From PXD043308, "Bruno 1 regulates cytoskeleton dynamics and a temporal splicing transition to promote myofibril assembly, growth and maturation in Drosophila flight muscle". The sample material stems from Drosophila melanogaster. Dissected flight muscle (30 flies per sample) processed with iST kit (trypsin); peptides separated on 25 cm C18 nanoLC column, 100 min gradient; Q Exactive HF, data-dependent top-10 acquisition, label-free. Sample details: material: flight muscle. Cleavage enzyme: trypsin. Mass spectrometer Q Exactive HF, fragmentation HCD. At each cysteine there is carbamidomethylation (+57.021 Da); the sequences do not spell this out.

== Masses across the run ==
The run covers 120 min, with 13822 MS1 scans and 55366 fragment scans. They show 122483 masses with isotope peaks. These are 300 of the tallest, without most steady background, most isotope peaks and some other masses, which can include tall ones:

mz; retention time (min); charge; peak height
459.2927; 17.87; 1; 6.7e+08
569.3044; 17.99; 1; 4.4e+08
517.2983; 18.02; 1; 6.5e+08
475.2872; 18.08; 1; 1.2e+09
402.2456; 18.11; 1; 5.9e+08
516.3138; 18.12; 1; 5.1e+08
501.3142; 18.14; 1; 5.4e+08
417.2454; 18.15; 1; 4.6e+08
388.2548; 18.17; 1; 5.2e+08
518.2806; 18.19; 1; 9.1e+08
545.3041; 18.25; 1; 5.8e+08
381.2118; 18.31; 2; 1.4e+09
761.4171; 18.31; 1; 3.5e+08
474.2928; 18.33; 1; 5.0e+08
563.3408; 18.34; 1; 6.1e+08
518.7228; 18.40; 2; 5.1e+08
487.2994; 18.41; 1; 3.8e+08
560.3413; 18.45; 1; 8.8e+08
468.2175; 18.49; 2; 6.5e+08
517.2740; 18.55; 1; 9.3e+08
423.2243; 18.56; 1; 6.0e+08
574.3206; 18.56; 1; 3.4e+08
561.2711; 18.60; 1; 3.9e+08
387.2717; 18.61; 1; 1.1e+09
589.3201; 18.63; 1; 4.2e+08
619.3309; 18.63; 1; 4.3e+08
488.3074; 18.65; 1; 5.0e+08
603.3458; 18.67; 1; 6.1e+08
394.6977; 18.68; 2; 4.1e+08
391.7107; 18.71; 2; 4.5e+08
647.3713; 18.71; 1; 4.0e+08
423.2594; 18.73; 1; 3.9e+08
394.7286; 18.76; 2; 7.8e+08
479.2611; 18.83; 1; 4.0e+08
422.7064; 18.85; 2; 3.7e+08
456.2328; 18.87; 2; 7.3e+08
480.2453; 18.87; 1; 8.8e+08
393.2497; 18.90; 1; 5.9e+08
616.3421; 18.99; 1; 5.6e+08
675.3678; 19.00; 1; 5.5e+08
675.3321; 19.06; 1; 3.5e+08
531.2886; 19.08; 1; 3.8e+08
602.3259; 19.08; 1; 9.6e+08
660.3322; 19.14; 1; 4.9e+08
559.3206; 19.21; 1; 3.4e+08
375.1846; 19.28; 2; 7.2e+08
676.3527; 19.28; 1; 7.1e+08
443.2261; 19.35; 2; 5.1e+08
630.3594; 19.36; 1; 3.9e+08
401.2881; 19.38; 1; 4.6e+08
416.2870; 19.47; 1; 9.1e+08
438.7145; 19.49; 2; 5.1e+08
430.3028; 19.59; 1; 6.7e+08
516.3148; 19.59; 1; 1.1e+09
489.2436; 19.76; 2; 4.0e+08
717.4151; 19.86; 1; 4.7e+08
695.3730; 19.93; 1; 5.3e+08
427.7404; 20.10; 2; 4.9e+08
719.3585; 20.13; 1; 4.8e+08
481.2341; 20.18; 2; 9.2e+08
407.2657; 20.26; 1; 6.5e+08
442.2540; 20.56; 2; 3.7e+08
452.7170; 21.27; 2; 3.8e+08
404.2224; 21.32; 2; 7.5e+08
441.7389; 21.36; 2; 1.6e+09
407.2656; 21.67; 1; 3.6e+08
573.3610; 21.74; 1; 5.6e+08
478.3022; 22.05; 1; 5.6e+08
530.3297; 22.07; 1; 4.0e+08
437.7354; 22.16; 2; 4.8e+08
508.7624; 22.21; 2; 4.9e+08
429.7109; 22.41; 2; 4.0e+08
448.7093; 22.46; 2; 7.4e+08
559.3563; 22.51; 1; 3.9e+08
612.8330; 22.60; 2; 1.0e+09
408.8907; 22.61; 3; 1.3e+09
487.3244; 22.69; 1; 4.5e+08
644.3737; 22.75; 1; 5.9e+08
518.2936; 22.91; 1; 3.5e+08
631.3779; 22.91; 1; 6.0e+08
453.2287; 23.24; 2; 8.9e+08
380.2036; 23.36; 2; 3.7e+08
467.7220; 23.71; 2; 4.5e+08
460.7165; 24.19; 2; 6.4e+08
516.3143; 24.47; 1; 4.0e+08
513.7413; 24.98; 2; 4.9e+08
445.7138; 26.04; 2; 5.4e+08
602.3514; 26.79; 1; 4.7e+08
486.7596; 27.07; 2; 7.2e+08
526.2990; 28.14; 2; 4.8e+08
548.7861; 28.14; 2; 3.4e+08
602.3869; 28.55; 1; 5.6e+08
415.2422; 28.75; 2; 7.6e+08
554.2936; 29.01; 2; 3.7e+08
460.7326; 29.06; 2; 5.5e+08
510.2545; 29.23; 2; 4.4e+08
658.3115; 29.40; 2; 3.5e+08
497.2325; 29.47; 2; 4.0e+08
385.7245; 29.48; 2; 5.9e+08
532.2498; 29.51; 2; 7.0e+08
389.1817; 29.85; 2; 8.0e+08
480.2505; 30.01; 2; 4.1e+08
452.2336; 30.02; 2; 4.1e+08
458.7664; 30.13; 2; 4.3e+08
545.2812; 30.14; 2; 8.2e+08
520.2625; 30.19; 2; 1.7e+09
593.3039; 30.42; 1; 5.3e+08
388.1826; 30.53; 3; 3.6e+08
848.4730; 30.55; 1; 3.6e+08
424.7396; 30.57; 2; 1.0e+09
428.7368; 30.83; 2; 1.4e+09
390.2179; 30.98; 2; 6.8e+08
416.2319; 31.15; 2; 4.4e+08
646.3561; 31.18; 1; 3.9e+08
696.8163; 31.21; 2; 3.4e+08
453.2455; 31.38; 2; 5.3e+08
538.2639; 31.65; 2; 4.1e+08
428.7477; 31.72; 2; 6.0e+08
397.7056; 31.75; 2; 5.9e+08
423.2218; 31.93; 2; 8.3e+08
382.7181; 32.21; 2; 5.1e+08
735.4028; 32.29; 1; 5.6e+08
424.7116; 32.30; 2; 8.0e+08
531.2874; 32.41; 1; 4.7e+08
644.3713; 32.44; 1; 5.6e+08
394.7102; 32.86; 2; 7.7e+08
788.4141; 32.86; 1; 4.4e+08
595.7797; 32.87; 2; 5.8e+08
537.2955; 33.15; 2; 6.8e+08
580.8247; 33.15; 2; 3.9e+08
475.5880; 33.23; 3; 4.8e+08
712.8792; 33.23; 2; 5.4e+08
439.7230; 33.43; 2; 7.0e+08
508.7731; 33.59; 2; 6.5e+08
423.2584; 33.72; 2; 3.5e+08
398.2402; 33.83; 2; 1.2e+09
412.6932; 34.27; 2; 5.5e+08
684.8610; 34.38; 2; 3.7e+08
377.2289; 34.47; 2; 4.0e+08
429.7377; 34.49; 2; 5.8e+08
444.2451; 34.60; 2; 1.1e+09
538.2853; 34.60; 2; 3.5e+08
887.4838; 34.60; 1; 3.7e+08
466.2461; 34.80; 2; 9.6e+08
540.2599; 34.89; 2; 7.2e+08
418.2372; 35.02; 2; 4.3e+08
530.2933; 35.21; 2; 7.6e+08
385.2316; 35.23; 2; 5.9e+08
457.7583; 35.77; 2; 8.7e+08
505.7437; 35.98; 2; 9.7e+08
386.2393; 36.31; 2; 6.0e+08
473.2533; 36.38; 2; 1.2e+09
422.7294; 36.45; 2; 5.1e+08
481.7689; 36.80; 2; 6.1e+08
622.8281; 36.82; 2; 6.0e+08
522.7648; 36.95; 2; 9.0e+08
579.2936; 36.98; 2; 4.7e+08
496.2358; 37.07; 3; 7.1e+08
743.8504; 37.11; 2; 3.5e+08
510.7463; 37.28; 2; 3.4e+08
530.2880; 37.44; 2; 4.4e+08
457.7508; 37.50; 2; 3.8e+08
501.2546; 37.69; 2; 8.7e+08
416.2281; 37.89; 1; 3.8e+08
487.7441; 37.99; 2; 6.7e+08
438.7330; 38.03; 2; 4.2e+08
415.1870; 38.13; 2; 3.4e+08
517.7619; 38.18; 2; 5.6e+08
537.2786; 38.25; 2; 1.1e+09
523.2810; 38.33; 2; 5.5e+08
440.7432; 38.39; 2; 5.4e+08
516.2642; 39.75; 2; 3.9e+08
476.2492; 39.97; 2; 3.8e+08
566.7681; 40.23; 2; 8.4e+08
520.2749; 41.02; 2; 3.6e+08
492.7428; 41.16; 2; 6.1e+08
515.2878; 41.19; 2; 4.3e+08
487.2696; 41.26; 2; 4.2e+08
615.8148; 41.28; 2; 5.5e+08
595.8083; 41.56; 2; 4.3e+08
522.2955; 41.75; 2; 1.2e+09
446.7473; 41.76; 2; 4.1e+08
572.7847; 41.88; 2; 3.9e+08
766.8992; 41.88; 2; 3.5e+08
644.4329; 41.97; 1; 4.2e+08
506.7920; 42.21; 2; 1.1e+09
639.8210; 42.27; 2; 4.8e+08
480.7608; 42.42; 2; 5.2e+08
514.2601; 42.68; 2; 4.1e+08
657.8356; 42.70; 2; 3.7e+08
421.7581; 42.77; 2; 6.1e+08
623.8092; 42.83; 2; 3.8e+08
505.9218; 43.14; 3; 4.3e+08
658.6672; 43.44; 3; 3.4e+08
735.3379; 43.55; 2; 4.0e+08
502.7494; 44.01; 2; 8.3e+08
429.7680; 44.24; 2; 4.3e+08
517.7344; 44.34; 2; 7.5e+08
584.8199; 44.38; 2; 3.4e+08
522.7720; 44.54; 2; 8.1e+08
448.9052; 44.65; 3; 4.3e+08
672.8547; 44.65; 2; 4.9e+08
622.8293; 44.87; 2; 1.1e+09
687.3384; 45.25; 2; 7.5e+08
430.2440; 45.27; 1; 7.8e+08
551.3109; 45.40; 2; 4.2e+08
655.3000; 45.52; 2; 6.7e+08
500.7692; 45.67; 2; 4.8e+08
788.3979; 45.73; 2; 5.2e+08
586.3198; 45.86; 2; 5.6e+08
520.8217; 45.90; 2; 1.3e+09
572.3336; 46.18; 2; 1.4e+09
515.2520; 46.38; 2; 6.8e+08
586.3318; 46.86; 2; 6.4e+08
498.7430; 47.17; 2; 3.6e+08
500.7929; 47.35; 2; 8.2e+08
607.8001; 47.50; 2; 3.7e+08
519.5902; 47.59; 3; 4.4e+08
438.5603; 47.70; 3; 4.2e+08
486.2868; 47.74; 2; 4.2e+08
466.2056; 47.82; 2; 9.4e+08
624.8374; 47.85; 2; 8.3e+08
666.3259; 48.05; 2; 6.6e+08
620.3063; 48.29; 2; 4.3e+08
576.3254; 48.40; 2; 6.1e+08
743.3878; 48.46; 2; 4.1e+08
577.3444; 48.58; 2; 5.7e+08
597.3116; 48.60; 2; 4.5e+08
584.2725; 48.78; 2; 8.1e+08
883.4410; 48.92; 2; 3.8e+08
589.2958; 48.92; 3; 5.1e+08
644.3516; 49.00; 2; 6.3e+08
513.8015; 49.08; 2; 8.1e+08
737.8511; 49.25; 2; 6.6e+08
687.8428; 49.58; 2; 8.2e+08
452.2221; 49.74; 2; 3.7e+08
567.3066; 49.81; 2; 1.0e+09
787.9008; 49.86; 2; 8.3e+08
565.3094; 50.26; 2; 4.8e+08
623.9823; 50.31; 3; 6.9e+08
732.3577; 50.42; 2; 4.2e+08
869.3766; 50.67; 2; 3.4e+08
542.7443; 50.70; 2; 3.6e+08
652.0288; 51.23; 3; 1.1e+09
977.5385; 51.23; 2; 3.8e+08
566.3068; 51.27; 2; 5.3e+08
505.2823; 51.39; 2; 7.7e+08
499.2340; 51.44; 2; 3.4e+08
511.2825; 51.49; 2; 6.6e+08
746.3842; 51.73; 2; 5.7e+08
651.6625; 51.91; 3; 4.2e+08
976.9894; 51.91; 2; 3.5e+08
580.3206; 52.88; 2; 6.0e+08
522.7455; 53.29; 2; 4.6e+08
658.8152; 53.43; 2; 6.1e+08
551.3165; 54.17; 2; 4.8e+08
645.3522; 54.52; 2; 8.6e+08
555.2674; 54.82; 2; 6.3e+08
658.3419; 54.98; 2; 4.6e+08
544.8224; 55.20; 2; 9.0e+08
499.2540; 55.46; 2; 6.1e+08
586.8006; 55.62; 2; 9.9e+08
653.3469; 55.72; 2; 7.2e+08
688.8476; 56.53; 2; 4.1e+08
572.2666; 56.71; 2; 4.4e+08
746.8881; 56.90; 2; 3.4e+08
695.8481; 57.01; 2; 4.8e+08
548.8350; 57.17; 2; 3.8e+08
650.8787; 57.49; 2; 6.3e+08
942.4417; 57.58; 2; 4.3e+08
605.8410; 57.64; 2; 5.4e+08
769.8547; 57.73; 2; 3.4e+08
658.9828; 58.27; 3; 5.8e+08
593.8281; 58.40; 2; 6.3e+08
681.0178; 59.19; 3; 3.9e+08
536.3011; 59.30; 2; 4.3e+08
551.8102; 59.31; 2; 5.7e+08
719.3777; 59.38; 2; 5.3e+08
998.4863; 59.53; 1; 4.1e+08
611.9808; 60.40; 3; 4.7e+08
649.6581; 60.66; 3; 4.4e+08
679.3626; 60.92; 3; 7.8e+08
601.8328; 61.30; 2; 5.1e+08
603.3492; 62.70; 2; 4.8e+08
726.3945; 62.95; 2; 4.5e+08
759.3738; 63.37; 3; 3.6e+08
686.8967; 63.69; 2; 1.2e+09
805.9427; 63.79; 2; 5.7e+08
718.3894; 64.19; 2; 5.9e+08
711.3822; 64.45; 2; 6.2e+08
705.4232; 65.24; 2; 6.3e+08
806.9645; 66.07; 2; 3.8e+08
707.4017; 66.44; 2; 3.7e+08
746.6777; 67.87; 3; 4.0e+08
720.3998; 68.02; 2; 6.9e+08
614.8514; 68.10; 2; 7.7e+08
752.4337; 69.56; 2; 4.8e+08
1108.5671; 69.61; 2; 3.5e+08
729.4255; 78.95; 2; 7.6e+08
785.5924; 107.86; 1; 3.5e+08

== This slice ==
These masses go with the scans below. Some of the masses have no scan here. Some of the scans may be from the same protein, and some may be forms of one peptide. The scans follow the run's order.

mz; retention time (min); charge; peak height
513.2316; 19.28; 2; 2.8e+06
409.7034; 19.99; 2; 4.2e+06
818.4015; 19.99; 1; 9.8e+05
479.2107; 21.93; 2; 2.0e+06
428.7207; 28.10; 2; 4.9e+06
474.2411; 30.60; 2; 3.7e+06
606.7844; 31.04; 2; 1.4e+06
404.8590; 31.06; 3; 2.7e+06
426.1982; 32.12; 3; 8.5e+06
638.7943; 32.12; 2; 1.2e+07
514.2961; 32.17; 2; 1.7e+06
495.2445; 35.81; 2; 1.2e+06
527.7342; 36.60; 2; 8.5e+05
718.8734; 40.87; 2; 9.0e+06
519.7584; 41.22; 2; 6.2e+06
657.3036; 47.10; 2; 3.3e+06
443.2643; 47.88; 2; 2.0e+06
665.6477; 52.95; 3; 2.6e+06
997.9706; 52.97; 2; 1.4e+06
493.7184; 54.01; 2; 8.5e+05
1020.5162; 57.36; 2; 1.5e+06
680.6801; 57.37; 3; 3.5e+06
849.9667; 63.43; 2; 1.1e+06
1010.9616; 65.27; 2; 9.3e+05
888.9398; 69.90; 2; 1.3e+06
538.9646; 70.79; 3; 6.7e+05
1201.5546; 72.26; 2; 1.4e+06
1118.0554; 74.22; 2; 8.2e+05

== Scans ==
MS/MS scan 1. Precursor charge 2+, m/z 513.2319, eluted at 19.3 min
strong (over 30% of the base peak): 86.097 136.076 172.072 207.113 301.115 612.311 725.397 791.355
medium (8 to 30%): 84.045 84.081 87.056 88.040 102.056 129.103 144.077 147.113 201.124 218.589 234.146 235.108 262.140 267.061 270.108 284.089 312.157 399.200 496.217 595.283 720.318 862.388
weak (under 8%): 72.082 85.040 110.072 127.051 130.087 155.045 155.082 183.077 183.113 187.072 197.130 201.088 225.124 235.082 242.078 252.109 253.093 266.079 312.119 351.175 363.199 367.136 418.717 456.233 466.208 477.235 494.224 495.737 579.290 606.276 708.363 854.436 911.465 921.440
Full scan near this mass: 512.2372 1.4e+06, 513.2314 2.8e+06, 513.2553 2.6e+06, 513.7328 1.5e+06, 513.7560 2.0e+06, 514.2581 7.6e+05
Best hit: YAANENESK
P(correct): 0.99
Source protein: Dipeptidyl peptidase 3 (DppIII, Q9VHR8)
Peaks accounted for:
ion	m/z
imm E-H2O	84.045
imm K-NH3	84.081
imm N	87.056
imm E	102.056
y1-H2O	129.103
y1-NH3	130.087
imm Y	136.076
y1	147.113
a2	207.113
y2	234.146
b2	235.108
y4	477.235
y5	606.276
y6	720.318
y7	791.355
y8	862.388

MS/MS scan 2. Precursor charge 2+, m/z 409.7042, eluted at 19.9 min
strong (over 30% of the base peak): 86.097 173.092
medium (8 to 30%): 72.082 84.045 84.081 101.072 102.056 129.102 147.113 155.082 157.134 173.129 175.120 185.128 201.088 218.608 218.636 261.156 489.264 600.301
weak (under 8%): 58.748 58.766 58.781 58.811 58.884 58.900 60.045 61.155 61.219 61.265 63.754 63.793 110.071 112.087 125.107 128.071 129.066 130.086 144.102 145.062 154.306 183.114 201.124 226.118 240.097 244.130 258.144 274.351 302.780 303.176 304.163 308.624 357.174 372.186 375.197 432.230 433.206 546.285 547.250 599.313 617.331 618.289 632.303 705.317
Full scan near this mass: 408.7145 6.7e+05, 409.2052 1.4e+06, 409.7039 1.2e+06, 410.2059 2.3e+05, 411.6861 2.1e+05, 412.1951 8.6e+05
Best hit: LSADEQR
P(correct): 0.95
Source protein: Uncharacterized protein (Dmel\CG15386, Q9VQ88)
Peaks accounted for:
ion	m/z
imm S	60.045
imm E-H2O	84.045
imm L/I	86.097
imm Q	101.072
imm E	102.056
imm R-NH3	112.087
a2	173.129
y1	175.120
b2-H2O	183.114
b2	201.124
y2	303.176
y4	547.250
y5	618.289
y6	705.317

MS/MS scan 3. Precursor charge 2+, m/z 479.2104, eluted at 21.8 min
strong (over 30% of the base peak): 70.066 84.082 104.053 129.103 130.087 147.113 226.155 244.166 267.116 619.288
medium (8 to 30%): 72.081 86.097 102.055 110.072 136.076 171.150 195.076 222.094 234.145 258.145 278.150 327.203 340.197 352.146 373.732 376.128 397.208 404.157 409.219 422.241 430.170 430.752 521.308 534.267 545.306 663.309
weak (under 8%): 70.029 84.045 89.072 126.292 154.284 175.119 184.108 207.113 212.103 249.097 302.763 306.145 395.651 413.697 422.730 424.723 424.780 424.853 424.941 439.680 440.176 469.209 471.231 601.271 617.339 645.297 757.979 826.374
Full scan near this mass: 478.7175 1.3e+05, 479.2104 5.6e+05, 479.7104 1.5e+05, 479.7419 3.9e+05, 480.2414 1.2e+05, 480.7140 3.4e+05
Best hit: MYEHYSK
P(correct): 0.99
Source protein: Dipeptidyl peptidase 3 (DppIII, Q9VHR8)
Peaks accounted for:
ion	m/z
imm E-H2O	84.045
imm K-NH3	84.082
imm E	102.055
imm M	104.053
imm H	110.072
y1-H2O	129.103
y1-NH3	130.087
imm Y	136.076
y1	147.113
y2	234.145
a2	267.116
y3	397.208
int YEH	430.170
y4	534.267
y5-H2O	645.297
y5	663.309
y6	826.374

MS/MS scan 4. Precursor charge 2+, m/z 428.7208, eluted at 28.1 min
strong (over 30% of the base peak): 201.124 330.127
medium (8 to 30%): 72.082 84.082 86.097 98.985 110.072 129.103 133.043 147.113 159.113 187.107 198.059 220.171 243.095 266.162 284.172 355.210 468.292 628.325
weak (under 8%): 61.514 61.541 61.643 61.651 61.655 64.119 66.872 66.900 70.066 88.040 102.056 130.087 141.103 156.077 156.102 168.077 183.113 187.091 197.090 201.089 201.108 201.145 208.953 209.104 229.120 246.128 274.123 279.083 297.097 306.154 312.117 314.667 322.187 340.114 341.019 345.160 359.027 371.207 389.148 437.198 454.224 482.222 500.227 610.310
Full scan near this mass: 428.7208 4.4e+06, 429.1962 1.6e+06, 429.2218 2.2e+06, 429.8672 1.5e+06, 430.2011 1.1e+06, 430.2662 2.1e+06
Best hit: DICLAHK
P(correct): 0.99
Source protein: Dipeptidyl peptidase 3 (DppIII, Q9VHR8)
Peaks accounted for:
ion	m/z
imm K-NH3	84.082
imm L/I	86.097
a1	88.040
imm H	110.072
y1-H2O	129.103
y1-NH3	130.087
imm C(cam)	133.043
y1	147.113
a2	201.124
int AH	209.104
b2	229.120
int IC-CO	246.128
y2-H2O	266.162
int IC	274.123
y2	284.172
y5-NH3²⁺	306.154
y5²⁺	314.667
int LAH	322.187
int CLA	345.160
y3	355.210
y6²⁺	371.207
b3	389.148
y4	468.292
int CLAH	482.222
y5	628.325

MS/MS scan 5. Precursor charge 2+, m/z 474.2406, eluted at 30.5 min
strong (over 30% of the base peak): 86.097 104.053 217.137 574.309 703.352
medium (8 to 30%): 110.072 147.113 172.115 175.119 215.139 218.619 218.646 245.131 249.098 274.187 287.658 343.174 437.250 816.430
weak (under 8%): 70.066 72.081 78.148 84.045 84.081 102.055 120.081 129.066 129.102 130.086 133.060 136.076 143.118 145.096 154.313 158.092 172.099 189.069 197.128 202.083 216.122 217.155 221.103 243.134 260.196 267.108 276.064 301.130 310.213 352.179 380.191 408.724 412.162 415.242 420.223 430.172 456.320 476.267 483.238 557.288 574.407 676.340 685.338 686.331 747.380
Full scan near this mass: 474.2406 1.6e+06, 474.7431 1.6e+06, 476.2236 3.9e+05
Best hit: MIEHYVR
P(correct): 0.99
Source protein: Dipeptidyl peptidase 3 (DppIII, Q9VHR8)
Peaks accounted for:
ion	m/z
imm V	72.081
imm E-H2O	84.045
imm L/I	86.097
imm E	102.055
imm M	104.053
imm H	110.072
imm Y	136.076
y1-NH3	158.092
y1	175.119
int IE-CO	215.139
a2	217.137
int IE	243.134
b2	245.131
int EH-H2O	249.098
int EH	267.108
y2	274.187
y4²⁺	287.658
int HY	301.130
y5-H2O²⁺	343.174
y5²⁺	352.179
int IEH	380.191
y6²⁺	408.724
int EHY-H2O	412.162
y3-NH3	420.223
int EHY	430.172
y3	437.250
y4	574.309
y5-H2O	685.338
y5-NH3	686.331
y5	703.352
y6	816.430

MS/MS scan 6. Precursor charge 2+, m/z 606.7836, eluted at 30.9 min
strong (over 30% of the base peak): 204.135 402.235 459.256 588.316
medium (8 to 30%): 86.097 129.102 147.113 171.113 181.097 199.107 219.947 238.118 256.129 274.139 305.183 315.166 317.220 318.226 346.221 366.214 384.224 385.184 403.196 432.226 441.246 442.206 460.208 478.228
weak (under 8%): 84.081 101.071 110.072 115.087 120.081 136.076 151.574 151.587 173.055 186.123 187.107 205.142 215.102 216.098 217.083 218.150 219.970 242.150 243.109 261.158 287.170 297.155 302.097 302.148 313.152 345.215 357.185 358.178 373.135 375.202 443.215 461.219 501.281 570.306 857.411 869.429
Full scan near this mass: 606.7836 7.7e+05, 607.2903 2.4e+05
Best hit: VDESGSHPWAK
P(correct): 0.85
Source protein: Dipeptidyl peptidase 3 (DppIII, Q9VHR8)
Peaks accounted for:
ion	m/z
imm K-NH3	84.081
imm H	110.072
y1-H2O	129.102
y1	147.113
a2	187.107
b2	215.102
y2	218.150
y4	501.281
y8	869.429

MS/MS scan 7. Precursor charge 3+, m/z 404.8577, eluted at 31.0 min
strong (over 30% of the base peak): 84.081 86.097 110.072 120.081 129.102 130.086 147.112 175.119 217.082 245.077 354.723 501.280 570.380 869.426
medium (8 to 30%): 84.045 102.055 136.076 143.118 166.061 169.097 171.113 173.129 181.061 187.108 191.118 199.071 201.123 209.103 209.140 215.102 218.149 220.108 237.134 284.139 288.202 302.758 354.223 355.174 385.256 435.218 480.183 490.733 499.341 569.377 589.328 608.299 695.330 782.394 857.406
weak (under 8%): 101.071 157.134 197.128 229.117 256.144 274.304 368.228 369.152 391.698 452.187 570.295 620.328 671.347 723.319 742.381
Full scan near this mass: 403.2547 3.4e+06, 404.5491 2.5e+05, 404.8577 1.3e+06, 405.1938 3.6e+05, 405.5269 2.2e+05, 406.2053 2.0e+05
Same neutral mass as scan 6, in a different charge state and at about the same time. Recurring here: scan 6's b2, y1, y2, y4 and y8.
Best hit: VDESGSHPWAK
P(correct): 0.90
Source protein: Dipeptidyl peptidase 3 (DppIII, Q9VHR8)
Peaks accounted for:
ion	m/z
imm E-H2O	84.045
imm K-NH3	84.081
imm E	102.055
imm H	110.072
y1-H2O	129.102
y1-NH3	130.086
y1	147.112
a2	187.108
y2-NH3	201.123
b2	215.102
y2	218.149
int PWA	355.174
int SGSH	369.152
y7²⁺	391.698
y8²⁺	435.218
y9-H2O²⁺	490.733
y4	501.280
y7	782.394
y8	869.426

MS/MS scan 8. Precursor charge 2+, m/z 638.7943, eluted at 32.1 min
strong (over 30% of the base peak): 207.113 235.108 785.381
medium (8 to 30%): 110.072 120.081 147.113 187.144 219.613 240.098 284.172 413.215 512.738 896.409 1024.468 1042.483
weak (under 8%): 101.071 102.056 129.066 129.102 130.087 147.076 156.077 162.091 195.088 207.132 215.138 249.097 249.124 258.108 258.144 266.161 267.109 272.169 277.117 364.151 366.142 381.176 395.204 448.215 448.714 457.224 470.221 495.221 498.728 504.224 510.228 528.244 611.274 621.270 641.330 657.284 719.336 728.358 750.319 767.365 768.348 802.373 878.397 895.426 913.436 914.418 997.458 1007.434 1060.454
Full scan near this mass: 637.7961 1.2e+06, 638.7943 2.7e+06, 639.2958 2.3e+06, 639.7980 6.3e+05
Best hit: SFEQGSLDEHK
P(correct): 0.99
Source protein: Dipeptidyl peptidase 3 (DppIII, Q9VHR8)
Peaks accounted for:
ion	m/z
imm Q	101.071
imm E	102.056
imm H	110.072
imm F	120.081
y1-H2O	129.102
y1-NH3	130.087
y1	147.113
a2	207.113
b2	235.108
int EQ-H2O	240.098
int EH-H2O	249.097
int FE-CO	249.124
int EQ	258.108
int GSL	258.144
y2-H2O	266.161
int EH	267.109
int FE	277.117
y2	284.172
b3	364.151
y3-H2O	395.204
y3	413.215
y8-H2O²⁺	448.215
y8-NH3²⁺	448.714
y8²⁺	457.224
int LDEH	495.221
y4-H2O	510.228
y9-H2O²⁺	512.738
y4	528.244
y5	641.330
y6	728.358
y7-H2O	767.365
y7-NH3	768.348
y7	785.381
y8-H2O	895.426
y8-NH3	896.409
y8	913.436
y9-H2O	1024.468
y9	1042.483

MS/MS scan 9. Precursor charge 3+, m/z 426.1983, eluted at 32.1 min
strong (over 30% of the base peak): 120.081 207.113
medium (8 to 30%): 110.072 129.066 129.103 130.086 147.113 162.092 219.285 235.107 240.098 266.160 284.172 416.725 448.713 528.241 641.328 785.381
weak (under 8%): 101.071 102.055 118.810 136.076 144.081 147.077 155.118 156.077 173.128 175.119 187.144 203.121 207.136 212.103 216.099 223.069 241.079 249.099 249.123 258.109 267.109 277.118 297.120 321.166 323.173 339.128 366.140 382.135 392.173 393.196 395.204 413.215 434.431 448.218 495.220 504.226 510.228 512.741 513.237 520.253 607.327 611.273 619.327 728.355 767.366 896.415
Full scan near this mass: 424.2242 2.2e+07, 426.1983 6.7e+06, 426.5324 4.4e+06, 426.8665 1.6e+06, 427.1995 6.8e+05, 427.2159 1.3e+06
Same neutral mass as scan 8, at another charge and at about the same time. Recurring here: scan 8's b2, y1, y2, y3, y4, y5, y6 and y7.
Best hit: SFEQGSLDEHK
P(correct): 0.99
Source protein: Dipeptidyl peptidase 3 (DppIII, Q9VHR8)
Peaks accounted for:
ion	m/z
imm Q	101.071
imm E	102.055
imm H	110.072
imm F	120.081
y1-H2O	129.103
y1-NH3	130.086
y1	147.113
y3²⁺	207.113
b2	235.107
int EQ-H2O	240.098
int EH-H2O	249.099
int FE-CO	249.123
int EQ	258.109
y2-H2O	266.160
int EH	267.109
int FE	277.118
y2	284.172
y5²⁺	321.166
int DEH	382.135
y7²⁺	393.196
y3-H2O	395.204
y3	413.215
y8-H2O²⁺	448.218
y8-NH3²⁺	448.713
int LDEH	495.220
y4-H2O	510.228
y9-H2O²⁺	512.741
y9-NH3²⁺	513.237
y4	528.241
y5	641.328
y6	728.355
y7-H2O	767.366
y7	785.381
y8-NH3	896.415

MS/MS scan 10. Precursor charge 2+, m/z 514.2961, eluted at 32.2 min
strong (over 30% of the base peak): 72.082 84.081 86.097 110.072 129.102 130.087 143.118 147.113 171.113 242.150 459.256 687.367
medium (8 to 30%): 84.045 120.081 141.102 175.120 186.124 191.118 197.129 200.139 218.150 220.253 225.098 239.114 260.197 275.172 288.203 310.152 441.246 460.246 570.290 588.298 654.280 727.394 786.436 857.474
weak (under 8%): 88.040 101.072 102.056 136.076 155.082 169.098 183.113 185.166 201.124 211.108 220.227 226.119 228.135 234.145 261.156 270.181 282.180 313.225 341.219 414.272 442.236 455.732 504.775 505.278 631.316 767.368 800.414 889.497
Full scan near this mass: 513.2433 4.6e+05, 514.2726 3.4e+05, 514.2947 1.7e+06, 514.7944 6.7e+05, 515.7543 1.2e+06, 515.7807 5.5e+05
Best hit: AVAVVEPTNK
P(correct): 0.90
Source protein: Holocarboxylase synthetase, isoform C (Hcs, A0A0B4LGM5)
Peaks accounted for:
ion	m/z
imm V	72.082
imm E-H2O	84.045
imm K-NH3	84.081
imm E	102.056
y1-H2O	129.102
y1-NH3	130.087
a2	143.118
y1	147.113
b2	171.113
b3	242.150
y2	261.156
int VAV	270.181
a4	313.225
b4	341.219
y4-H2O	441.246
y4	459.256
y5-H2O	570.290
y5	588.298
y6	687.367
y7	786.436
y8	857.474

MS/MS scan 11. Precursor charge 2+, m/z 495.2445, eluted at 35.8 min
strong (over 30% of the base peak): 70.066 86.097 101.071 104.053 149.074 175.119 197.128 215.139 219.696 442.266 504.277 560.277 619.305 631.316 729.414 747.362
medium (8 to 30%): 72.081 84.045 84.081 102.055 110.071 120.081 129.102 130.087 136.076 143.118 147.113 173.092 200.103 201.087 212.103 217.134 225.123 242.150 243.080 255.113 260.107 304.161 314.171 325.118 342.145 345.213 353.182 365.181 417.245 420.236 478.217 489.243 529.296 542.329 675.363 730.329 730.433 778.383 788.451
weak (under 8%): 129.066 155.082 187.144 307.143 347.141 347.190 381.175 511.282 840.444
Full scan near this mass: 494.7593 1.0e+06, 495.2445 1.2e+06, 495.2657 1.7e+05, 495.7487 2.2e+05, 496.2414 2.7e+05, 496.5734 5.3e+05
Best hit: NPFAAAQDR
P(correct): 0.95
Source protein: Evolutionarily conserved signaling intermediate in Toll pathway, mitochondrial (ECSIT, Q9U6M0)
Peaks accounted for:
ion	m/z
imm P	70.066
imm Q-NH3	84.045
imm Q	101.071
imm F	120.081
y1	175.119
b2	212.103
b3-NH3	342.145
y4	489.243
y5	560.277
y6	631.316
y7	778.383
Likely also present: ELQDSIER, charge 2, m/z 495.25; its peaks: y2 304.161, y3 417.245, y4 504.277, y5 619.305, y6 747.362

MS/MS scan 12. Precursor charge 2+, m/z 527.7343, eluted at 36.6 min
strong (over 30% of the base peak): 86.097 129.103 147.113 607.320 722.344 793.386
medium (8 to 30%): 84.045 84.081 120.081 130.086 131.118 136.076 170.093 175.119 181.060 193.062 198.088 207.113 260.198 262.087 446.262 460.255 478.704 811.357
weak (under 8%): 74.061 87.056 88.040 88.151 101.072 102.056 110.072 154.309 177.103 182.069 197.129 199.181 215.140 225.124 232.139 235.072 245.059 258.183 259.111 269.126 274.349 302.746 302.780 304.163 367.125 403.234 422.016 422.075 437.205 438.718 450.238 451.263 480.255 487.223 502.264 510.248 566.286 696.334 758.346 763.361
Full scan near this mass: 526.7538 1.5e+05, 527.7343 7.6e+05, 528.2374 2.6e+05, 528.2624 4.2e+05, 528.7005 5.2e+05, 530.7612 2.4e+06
Best hit: NM(ox)ADFGVER
P(correct): 0.99
Source protein: Evolutionarily conserved signaling intermediate in Toll pathway, mitochondrial (ECSIT, Q9U6M0)
Peaks accounted for:
ion	m/z
imm E-H2O	84.045
a1	87.056
imm D	88.040
imm E	102.056
imm F	120.081
y1	175.119
b2-CH4SO	198.088
b2-NH3	245.059
b2	262.087
b3-CH4SO	269.126
y2	304.163
y3	403.234
y4	460.255
y5	607.320
y6	722.344
y7	793.386

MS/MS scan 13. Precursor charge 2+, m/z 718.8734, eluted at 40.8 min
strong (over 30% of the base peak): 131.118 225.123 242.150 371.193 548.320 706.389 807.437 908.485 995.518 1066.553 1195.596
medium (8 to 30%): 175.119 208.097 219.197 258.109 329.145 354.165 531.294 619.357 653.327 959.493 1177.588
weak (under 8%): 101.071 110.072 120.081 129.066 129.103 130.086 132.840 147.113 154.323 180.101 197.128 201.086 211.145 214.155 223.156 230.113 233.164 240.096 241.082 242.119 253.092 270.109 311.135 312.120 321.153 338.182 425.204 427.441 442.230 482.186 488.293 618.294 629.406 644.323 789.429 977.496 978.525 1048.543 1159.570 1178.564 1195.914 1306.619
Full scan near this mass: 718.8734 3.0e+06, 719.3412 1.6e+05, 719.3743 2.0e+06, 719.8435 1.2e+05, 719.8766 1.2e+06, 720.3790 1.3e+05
Best hit: LQEASTTSAPIYR
P(correct): 0.99
Source protein: Uncharacterized protein (Dmel\CG15386, Q9VQ88)
Peaks accounted for:
ion	m/z
imm Q	101.071
y1	175.119
int EA	201.086
int PI	211.145
a2	214.155
b2-NH3	225.123
int QE-CO	230.113
int QE-H2O	240.096
b2	242.150
int QE	258.109
int QEA-H2O	311.135
y2-NH3	321.153
int QEA	329.145
y2	338.182
b3-NH3	354.165
b3	371.193
b4-NH3	425.204
b4	442.230
y4-NH3	531.294
y4	548.320
y5	619.357
y12-H2O²⁺	653.327
y6	706.389
y7-H2O	789.429
y7	807.437
y8	908.485
y9	995.518
y10-H2O	1048.543
y10	1066.553
y11-H2O	1177.588
y11-NH3	1178.564
y11	1195.596
y12-NH3	1306.619

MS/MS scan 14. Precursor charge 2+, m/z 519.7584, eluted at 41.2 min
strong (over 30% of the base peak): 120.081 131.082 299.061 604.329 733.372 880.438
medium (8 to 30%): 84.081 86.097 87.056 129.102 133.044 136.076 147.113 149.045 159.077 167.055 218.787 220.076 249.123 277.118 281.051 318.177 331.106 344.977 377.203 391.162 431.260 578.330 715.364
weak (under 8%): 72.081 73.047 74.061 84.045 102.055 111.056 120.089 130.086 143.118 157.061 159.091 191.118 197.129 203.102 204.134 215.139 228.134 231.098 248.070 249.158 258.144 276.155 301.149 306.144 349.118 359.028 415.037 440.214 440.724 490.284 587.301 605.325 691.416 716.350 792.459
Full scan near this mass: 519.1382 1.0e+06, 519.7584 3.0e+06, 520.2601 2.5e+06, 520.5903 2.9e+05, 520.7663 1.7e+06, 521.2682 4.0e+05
Best hit: SAFENLTEK
P(correct): 0.99
Source protein: Dipeptidyl peptidase 3 (DppIII, Q9VHR8)
Peaks accounted for:
ion	m/z
imm T	74.061
imm E-H2O	84.045
imm K-NH3	84.081
imm L/I	86.097
imm N	87.056
imm E	102.055
imm F	120.081
y1-H2O	129.102
y1-NH3	130.086
a2	131.082
y1	147.113
b2	159.077
int LT-H2O	197.129
int TE-CO	203.102
int LT	215.139
int NL	228.134
int TE	231.098
int FE-CO	249.123
y2-H2O	258.144
y2	276.155
int FE	277.118
b3	306.144
y3	377.203
int FEN	391.162
y7²⁺	440.724
y4	490.284
y5-NH3	587.301
y5	604.329
y6-H2O	715.364
y6-NH3	716.350
y6	733.372
y7	880.438
Likely also present: CSTIFINGK, charge 2, m/z 520.26; its peaks: y2 204.134, b2 248.070, y3 318.177, b3 349.118, y4 431.260, y5 578.330, y6 691.416, y7 792.459

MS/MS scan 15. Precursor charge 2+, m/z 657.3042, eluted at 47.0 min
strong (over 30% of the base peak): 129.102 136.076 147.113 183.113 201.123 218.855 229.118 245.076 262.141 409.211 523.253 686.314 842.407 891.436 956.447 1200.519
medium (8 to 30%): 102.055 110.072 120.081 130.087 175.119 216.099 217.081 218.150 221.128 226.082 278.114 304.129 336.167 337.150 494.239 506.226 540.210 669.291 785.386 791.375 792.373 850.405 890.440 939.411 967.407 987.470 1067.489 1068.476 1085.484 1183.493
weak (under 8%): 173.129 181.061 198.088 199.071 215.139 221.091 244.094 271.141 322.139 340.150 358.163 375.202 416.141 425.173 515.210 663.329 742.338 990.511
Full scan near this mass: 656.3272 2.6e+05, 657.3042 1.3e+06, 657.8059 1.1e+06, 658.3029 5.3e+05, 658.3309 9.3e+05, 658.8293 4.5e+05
Best hit: IDENGVYNFDK
P(correct): 0.99
Source protein: Dipeptidyl peptidase 3 (DppIII, Q9VHR8)
Peaks accounted for:
ion	m/z
imm E	102.055
imm F	120.081
y1-H2O	129.102
y1-NH3	130.087
imm Y	136.076
y1	147.113
a2	201.123
int EN-CO	216.099
int DE-CO	217.081
int EN-H2O	226.082
b2	229.118
int EN	244.094
int DE	245.076
y2	262.141
int NGV	271.141
int YN	278.114
b3-H2O	340.150
b3	358.163
y3	409.211
int DENG	416.141
y4-NH3	506.226
y4	523.253
int YNFD	540.210
y5-NH3	669.291
y5	686.314
y6	785.386
y7	842.407
y8-NH3	939.411
y8	956.447
y9-H2O	1067.489
y9-NH3	1068.476
y9	1085.484
y10-NH3	1183.493
y10	1200.519

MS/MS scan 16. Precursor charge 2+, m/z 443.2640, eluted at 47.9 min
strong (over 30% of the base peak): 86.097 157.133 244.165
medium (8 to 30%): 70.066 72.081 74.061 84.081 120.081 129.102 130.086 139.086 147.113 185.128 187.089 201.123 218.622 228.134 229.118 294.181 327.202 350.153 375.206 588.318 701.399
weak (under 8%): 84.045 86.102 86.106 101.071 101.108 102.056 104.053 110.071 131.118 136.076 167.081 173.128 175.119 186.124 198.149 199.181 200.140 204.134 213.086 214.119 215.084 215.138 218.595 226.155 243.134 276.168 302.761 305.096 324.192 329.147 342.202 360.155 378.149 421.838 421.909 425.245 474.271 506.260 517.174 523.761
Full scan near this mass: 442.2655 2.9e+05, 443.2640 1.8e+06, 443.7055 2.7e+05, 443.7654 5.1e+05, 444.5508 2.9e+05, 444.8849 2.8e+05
Best hit: ALINVMPK
P(correct): 0.99
Source protein: Evolutionarily conserved signaling intermediate in Toll pathway, mitochondrial (ECSIT, Q9U6M0)
Peaks accounted for:
ion	m/z
imm P	70.066
imm V	72.081
imm K-NH3	84.081
imm L/I	86.097
imm K	101.108
imm M	104.053
y1-H2O	129.102
y1-NH3	130.086
y1	147.113
a2	157.133
b2	185.128
int NV-CO	186.124
int IN-CO	200.140
int NV	214.119
y2-H2O	226.155
int IN	228.134
y2	244.165
int INV	327.202
y3	375.206
y4	474.271
y5	588.318
y6	701.399

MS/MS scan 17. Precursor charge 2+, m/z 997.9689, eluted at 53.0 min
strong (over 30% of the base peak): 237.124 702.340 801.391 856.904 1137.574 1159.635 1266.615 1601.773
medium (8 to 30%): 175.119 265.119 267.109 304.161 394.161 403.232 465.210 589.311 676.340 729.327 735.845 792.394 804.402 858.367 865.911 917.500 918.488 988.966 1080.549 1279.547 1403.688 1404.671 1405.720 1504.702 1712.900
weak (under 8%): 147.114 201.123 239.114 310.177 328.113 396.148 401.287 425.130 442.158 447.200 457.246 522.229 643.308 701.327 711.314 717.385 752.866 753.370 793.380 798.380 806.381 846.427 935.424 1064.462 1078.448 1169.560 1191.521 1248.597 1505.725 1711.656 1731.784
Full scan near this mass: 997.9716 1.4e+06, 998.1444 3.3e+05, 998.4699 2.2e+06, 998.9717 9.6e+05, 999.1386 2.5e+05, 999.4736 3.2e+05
Best hit: TYEPTHEGYIQSWVER
P(correct): 0.99
Source protein: Dipeptidyl peptidase 3 (DppIII, Q9VHR8)
Peaks accounted for:
ion	m/z
y1	175.119
a2	237.124
int TH	239.114
b2	265.119
int HE	267.109
y2	304.161
b3	394.161
y3	403.232
int EPTH	465.210
int PTHEG	522.229
y4	589.311
y5	676.340
a6	701.327
y11²⁺	702.340
b6-H2O	711.314
b6	729.327
y12²⁺	752.866
y12²⁺ M+1	753.370
y13-H2O²⁺	792.394
y13²⁺	801.391
y6	804.402
y14-H2O²⁺	856.904
b7	858.367
y14²⁺	865.911
parent-H2O²⁺	988.966
b9	1078.448
y8	1080.549
y9	1137.574
b10	1191.521
y10-H2O	1248.597
y10	1266.615
y11	1403.688
y13	1601.773

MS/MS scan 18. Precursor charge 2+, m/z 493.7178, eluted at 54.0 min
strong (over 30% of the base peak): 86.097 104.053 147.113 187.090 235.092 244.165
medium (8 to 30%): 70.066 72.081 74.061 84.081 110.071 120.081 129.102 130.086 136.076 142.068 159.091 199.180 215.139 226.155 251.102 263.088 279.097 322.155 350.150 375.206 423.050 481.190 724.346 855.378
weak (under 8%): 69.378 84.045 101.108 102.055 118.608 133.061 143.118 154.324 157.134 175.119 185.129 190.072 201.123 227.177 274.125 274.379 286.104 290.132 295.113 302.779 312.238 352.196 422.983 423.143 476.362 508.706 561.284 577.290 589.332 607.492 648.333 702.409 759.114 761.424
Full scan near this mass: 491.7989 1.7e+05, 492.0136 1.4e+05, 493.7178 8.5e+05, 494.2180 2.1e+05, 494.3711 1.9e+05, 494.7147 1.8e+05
Best hit: MMYWMPK
P(correct): 0.99
Source protein: Evolutionarily conserved signaling intermediate in Toll pathway, mitochondrial (ECSIT, Q9U6M0)
Peaks accounted for:
ion	m/z
imm P	70.066
imm K-NH3	84.081
imm K	101.108
imm M	104.053
y1-H2O	129.102
y1-NH3	130.086
imm Y	136.076
y1	147.113
imm W	159.091
y2-H2O	226.155
a2	235.092
y2	244.165
b2	263.088
int MY	295.113
int YW-CO	322.155
int YW	350.150
y3	375.206
int MYW	481.190
y4	561.284
y5	724.346

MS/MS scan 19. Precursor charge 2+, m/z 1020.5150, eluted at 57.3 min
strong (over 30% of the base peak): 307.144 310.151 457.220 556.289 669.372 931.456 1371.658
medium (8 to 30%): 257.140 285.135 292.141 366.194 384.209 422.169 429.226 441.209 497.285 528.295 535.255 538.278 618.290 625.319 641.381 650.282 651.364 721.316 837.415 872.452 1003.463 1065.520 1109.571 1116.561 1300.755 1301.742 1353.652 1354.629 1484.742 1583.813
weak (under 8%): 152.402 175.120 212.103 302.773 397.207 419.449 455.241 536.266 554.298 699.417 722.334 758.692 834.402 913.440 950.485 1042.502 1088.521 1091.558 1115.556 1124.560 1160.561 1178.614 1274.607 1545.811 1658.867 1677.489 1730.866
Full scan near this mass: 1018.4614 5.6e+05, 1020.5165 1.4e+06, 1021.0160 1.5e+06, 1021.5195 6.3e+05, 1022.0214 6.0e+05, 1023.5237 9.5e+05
Best hit: TAHFVLPNTQPIADLDCK
P(correct): 0.99
Source protein: Dipeptidyl peptidase 3 (DppIII, Q9VHR8)
Peaks accounted for:
ion	m/z
int PN	212.103
int HF-CO	257.140
int HF	285.135
b3-H2O	292.141
y2	307.144
b3	310.151
int PIAD	397.207
y3	422.169
a4	429.226
int PNTQ	441.209
int AHFV	455.241
b4	457.220
int HFVL	497.285
a5	528.295
y4	535.255
b5-H2O	538.278
b5	556.289
int PIADLD	625.319
a6	641.381
y5	650.282
b6-H2O	651.364
b6	669.372
y6	721.316
y7	834.402
y8-H2O	913.440
y8	931.456
b10-H2O	1091.558
b10	1109.571
y10	1160.561
y11	1274.607
y12-H2O	1353.652
y12-NH3	1354.629
y12	1371.658
y13	1484.742
y14	1583.813
y15	1730.866

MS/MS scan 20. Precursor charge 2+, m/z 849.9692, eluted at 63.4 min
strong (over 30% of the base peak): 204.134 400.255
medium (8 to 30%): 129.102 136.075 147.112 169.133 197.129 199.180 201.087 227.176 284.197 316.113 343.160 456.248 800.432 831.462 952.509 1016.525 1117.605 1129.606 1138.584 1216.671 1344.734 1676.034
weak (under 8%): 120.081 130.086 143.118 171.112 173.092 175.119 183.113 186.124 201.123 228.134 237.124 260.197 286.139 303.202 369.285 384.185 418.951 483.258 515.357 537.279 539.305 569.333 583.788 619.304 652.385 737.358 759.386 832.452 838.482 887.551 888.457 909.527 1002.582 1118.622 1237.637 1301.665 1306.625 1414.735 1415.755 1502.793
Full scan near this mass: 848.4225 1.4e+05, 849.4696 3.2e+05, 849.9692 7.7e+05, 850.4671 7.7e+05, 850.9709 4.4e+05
Best hit: VPSAGAVDDSALTAALLK
P(correct): 0.99
Source protein: Interleukin enhancer-binding factor 2 homolog (CG5641, Q9VG73)
Peaks accounted for:
ion	m/z
y1-H2O	129.102
y1-NH3	130.086
y1	147.112
a2	169.133
b2	197.129
int GAV	228.134
y2	260.197
int AVD	286.139
int GAVD	343.160
int PSAGA	384.185
b6	483.258
y5	515.357
y17²⁺	800.432
y9	887.551
y10	1002.582
y11	1117.605
y12	1216.671
y14	1344.734
y15	1415.755
y16	1502.793

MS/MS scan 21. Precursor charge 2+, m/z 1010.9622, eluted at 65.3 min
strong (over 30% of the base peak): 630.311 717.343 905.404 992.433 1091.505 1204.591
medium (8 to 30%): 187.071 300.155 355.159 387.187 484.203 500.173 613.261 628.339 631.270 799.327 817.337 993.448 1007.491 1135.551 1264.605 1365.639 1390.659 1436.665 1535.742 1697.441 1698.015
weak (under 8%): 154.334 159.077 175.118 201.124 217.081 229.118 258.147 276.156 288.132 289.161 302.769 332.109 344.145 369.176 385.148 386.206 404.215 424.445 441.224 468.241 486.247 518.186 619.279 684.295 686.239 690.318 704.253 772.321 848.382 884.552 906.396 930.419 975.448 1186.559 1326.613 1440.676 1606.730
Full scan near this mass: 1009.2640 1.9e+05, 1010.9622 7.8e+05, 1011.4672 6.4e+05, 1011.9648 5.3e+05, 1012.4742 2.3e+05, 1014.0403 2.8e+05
Best hit: DAIDDTWIVSGMSPEQEK
P(correct): 0.99
Source protein: Evolutionarily conserved signaling intermediate in Toll pathway, mitochondrial (ECSIT, Q9U6M0)
Peaks accounted for:
ion	m/z
a2	159.077
b2	187.071
int ID-CO	201.124
int DT	217.081
int ID	229.118
y2-H2O	258.147
y2	276.156
b3	300.155
int DDT	332.109
int IDD	344.145
int PEQ	355.159
y3-H2O	386.206
y3-NH3	387.187
y3	404.215
int PEQE	484.203
int DDTW	518.186
y5	630.311
y6	717.343
b7-H2O	799.327
b7	817.337
y7	848.382
y8	905.404
b8	930.419
y9	992.433
y10	1091.505
y11	1204.591
y12	1390.659
y14	1606.730
Likely also present: LGSEVVATEQGFIAGGTDNR, charge 2, m/z 1011.00; its peaks: y1 175.118, y2 289.161, y6 619.279, y7 690.318, y10 1007.491, y11 1135.551, y13 1365.639, y15 1535.742

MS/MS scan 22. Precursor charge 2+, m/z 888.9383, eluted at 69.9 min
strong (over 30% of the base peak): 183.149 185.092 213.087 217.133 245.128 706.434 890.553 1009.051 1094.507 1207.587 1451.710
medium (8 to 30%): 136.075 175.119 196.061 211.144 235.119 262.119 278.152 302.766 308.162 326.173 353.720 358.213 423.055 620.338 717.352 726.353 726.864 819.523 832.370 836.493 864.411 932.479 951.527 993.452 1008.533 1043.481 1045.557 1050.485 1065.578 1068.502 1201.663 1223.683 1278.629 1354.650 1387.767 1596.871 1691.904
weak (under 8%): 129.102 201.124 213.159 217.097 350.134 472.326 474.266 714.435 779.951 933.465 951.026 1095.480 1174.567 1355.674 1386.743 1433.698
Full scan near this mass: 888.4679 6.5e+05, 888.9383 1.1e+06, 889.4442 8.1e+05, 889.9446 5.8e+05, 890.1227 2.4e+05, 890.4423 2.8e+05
Best hit: DPIPFLTEEDQTLMK
P(correct): 0.99
Source protein: Dipeptidyl peptidase 3 (DppIII, Q9VHR8)
Peaks accounted for:
ion	m/z
y1-H2O	129.102
a2	185.092
b2	213.087
y2	278.152
b3-H2O	308.162
b3	326.173
int IPF	358.213
y4-H2O	474.266
y5	620.338
y6-H2O	717.352
y12²⁺	726.353
y7	864.411
y8	993.452
y9	1094.507
y10	1207.587
y11	1354.650
y12-H2O	1433.698
y12	1451.710

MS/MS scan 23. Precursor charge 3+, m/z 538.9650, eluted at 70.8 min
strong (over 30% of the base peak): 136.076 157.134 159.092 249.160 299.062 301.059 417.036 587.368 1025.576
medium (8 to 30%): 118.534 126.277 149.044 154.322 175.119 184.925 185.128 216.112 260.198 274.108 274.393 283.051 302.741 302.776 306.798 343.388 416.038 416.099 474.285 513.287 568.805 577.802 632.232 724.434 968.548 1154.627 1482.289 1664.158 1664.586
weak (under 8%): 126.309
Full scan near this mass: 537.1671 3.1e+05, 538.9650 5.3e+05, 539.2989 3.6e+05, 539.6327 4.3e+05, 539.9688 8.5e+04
Best hit: ALYIEGPFHIWLR
P(correct): 0.99
Source protein: Evolutionarily conserved signaling intermediate in Toll pathway, mitochondrial (ECSIT, Q9U6M0)
Peaks accounted for:
ion	m/z
imm Y	136.076
a2	157.134
imm W	159.092
y1	175.119
b2	185.128
y3	474.285
y8²⁺	513.287
y9-H2O²⁺	568.805
y9²⁺	577.802
y4	587.368
y5	724.434
y7	968.548
y8	1025.576
y9	1154.627

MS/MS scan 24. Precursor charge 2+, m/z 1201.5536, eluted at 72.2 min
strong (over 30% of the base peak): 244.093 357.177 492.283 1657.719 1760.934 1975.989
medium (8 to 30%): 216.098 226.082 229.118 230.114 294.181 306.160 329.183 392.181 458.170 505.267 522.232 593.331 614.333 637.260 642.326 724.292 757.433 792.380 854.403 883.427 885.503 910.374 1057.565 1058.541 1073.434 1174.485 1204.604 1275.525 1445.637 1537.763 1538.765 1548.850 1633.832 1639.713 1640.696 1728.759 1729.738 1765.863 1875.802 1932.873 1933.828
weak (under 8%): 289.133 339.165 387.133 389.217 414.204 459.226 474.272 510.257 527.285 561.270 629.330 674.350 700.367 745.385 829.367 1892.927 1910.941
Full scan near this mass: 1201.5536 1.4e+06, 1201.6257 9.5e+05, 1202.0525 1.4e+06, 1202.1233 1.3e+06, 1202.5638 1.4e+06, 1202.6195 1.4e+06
Best hit: NEILGFAPDGITTYWSDNCTK
P(correct): 0.99
Source protein: Dipeptidyl peptidase 3 (DppIII, Q9VHR8)
Peaks accounted for:
ion	m/z
a2	216.098
b2-H2O	226.082
b2	244.093
a3	329.183
b3-H2O	339.165
b3	357.177
int LGFA	389.217
b5-NH3	510.257
y4	522.232
b5	527.285
y5	637.260
b6	674.350
y6	724.292
b7	745.385
y14²⁺	829.367
y7	910.374
y8	1073.434
y9	1174.485
y10	1275.525
y12	1445.637
y14-H2O	1639.713
y14-NH3	1640.696
y14	1657.719
y15	1728.759
b16	1765.863
y16	1875.802
Likely also present: DIYLHPDPFSVQNGLLTPTFK, charge 2, m/z 1201.63; its peaks: b2 229.118, y2 294.181, b3 392.181, y4 492.283, b4 505.267, y5 593.331, b5 642.326, b7 854.403, y14 1548.850

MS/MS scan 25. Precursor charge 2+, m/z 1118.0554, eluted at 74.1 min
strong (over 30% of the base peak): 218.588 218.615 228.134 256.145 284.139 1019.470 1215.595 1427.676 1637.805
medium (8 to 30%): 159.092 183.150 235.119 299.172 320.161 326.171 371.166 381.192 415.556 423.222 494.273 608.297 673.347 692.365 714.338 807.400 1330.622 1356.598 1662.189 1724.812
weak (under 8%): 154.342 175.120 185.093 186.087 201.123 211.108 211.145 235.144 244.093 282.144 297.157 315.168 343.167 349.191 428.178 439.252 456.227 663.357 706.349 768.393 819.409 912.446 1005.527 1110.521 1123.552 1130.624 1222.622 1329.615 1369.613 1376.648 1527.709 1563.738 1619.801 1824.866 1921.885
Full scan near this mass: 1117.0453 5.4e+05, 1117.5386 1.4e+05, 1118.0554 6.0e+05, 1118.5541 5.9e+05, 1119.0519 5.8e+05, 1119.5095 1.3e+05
Best hit: NLSPWPLPDPVPDDTLEMAK
P(correct): 0.99
Source protein: Evolutionarily conserved signaling intermediate in Toll pathway, mitochondrial (ECSIT, Q9U6M0)
Peaks accounted for:
ion	m/z
imm W	159.092
int PL-CO	183.150
int SP	185.093
y2-NH3	201.123
b2-NH3	211.108
int PL	211.145
b2	228.134
int PW-CO	256.145
int PW	284.139
b3-H2O	297.157
b3	315.168
int LPD	326.171
y3	349.191
int PWP	381.192
int PLPD	423.222
int PWPL	494.273
y11²⁺	608.297
y6	692.365
y13²⁺	714.338
y7	807.400
y15²⁺	819.409
y16²⁺	912.446
y9	1019.470
y11	1215.595
y12	1330.622
y13	1427.676
y15-H2O	1619.801
y15	1637.805

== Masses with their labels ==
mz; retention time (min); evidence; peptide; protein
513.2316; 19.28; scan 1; YAANENESK; DppIII
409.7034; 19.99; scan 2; LSADEQR; Uncharacterized protein (Q9VQ88)
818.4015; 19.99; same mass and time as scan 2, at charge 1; LSADEQR; Uncharacterized protein (Q9VQ88)
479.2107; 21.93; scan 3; MYEHYSK; DppIII
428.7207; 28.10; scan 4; DICLAHK; DppIII
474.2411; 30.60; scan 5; MIEHYVR; DppIII
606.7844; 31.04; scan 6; VDESGSHPWAK; DppIII
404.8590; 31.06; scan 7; VDESGSHPWAK; DppIII
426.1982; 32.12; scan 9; SFEQGSLDEHK; DppIII
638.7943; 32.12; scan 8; SFEQGSLDEHK; DppIII
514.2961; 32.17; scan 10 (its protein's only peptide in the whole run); AVAVVEPTNK; Hcs (rests on one peptide)
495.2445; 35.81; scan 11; NPFAAAQDR; ECSIT
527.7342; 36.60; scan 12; NM(ox)ADFGVER; ECSIT
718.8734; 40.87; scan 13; LQEASTTSAPIYR; Uncharacterized protein (Q9VQ88)
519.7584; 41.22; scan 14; SAFENLTEK; DppIII
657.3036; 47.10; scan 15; IDENGVYNFDK; DppIII
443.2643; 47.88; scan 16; ALINVMPK; ECSIT
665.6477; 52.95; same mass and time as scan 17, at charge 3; TYEPTHEGYIQSWVER; DppIII
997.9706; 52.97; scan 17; TYEPTHEGYIQSWVER; DppIII
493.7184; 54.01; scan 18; MMYWMPK; ECSIT
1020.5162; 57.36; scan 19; TAHFVLPNTQPIADLDCK; DppIII
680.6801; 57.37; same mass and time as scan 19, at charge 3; TAHFVLPNTQPIADLDCK; DppIII
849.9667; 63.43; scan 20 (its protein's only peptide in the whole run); VPSAGAVDDSALTAALLK; CG5641 (rests on one peptide)
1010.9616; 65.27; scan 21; DAIDDTWIVSGMSPEQEK; ECSIT
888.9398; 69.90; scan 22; DPIPFLTEEDQTLMK; DppIII
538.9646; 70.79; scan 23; ALYIEGPFHIWLR; ECSIT
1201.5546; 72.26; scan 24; NEILGFAPDGITTYWSDNCTK; DppIII
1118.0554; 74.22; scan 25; NLSPWPLPDPVPDDTLEMAK; ECSIT

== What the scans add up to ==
- Scans 1, 3, 4, 5, 6, 7, 8, 9, 14, 15, 17, 19, 22 and 24: 12 peptides of Dipeptidyl peptidase 3 (DppIII, Q9VHR8). These scans cover residues 68-94, 222-242, 326-352, 478-492, 519-529, 695-712, 715-721 and 744-759 of its 786 residues.
- Scans 2 and 13: 2 peptides of Uncharacterized protein (Dmel\CG15386, Q9VQ88). These scans cover residues 46-52 and 60-72 of its 77 residues.
- Scans 11, 12, 16, 18, 21, 23 and 25: 7 peptides of Evolutionarily conserved signaling intermediate in Toll pathway, mitochondrial (ECSIT, Q9U6M0). These scans cover residues 56-64, 96-104, 111-118, 180-186, 189-208, 233-250 and 260-272 of its 409 residues.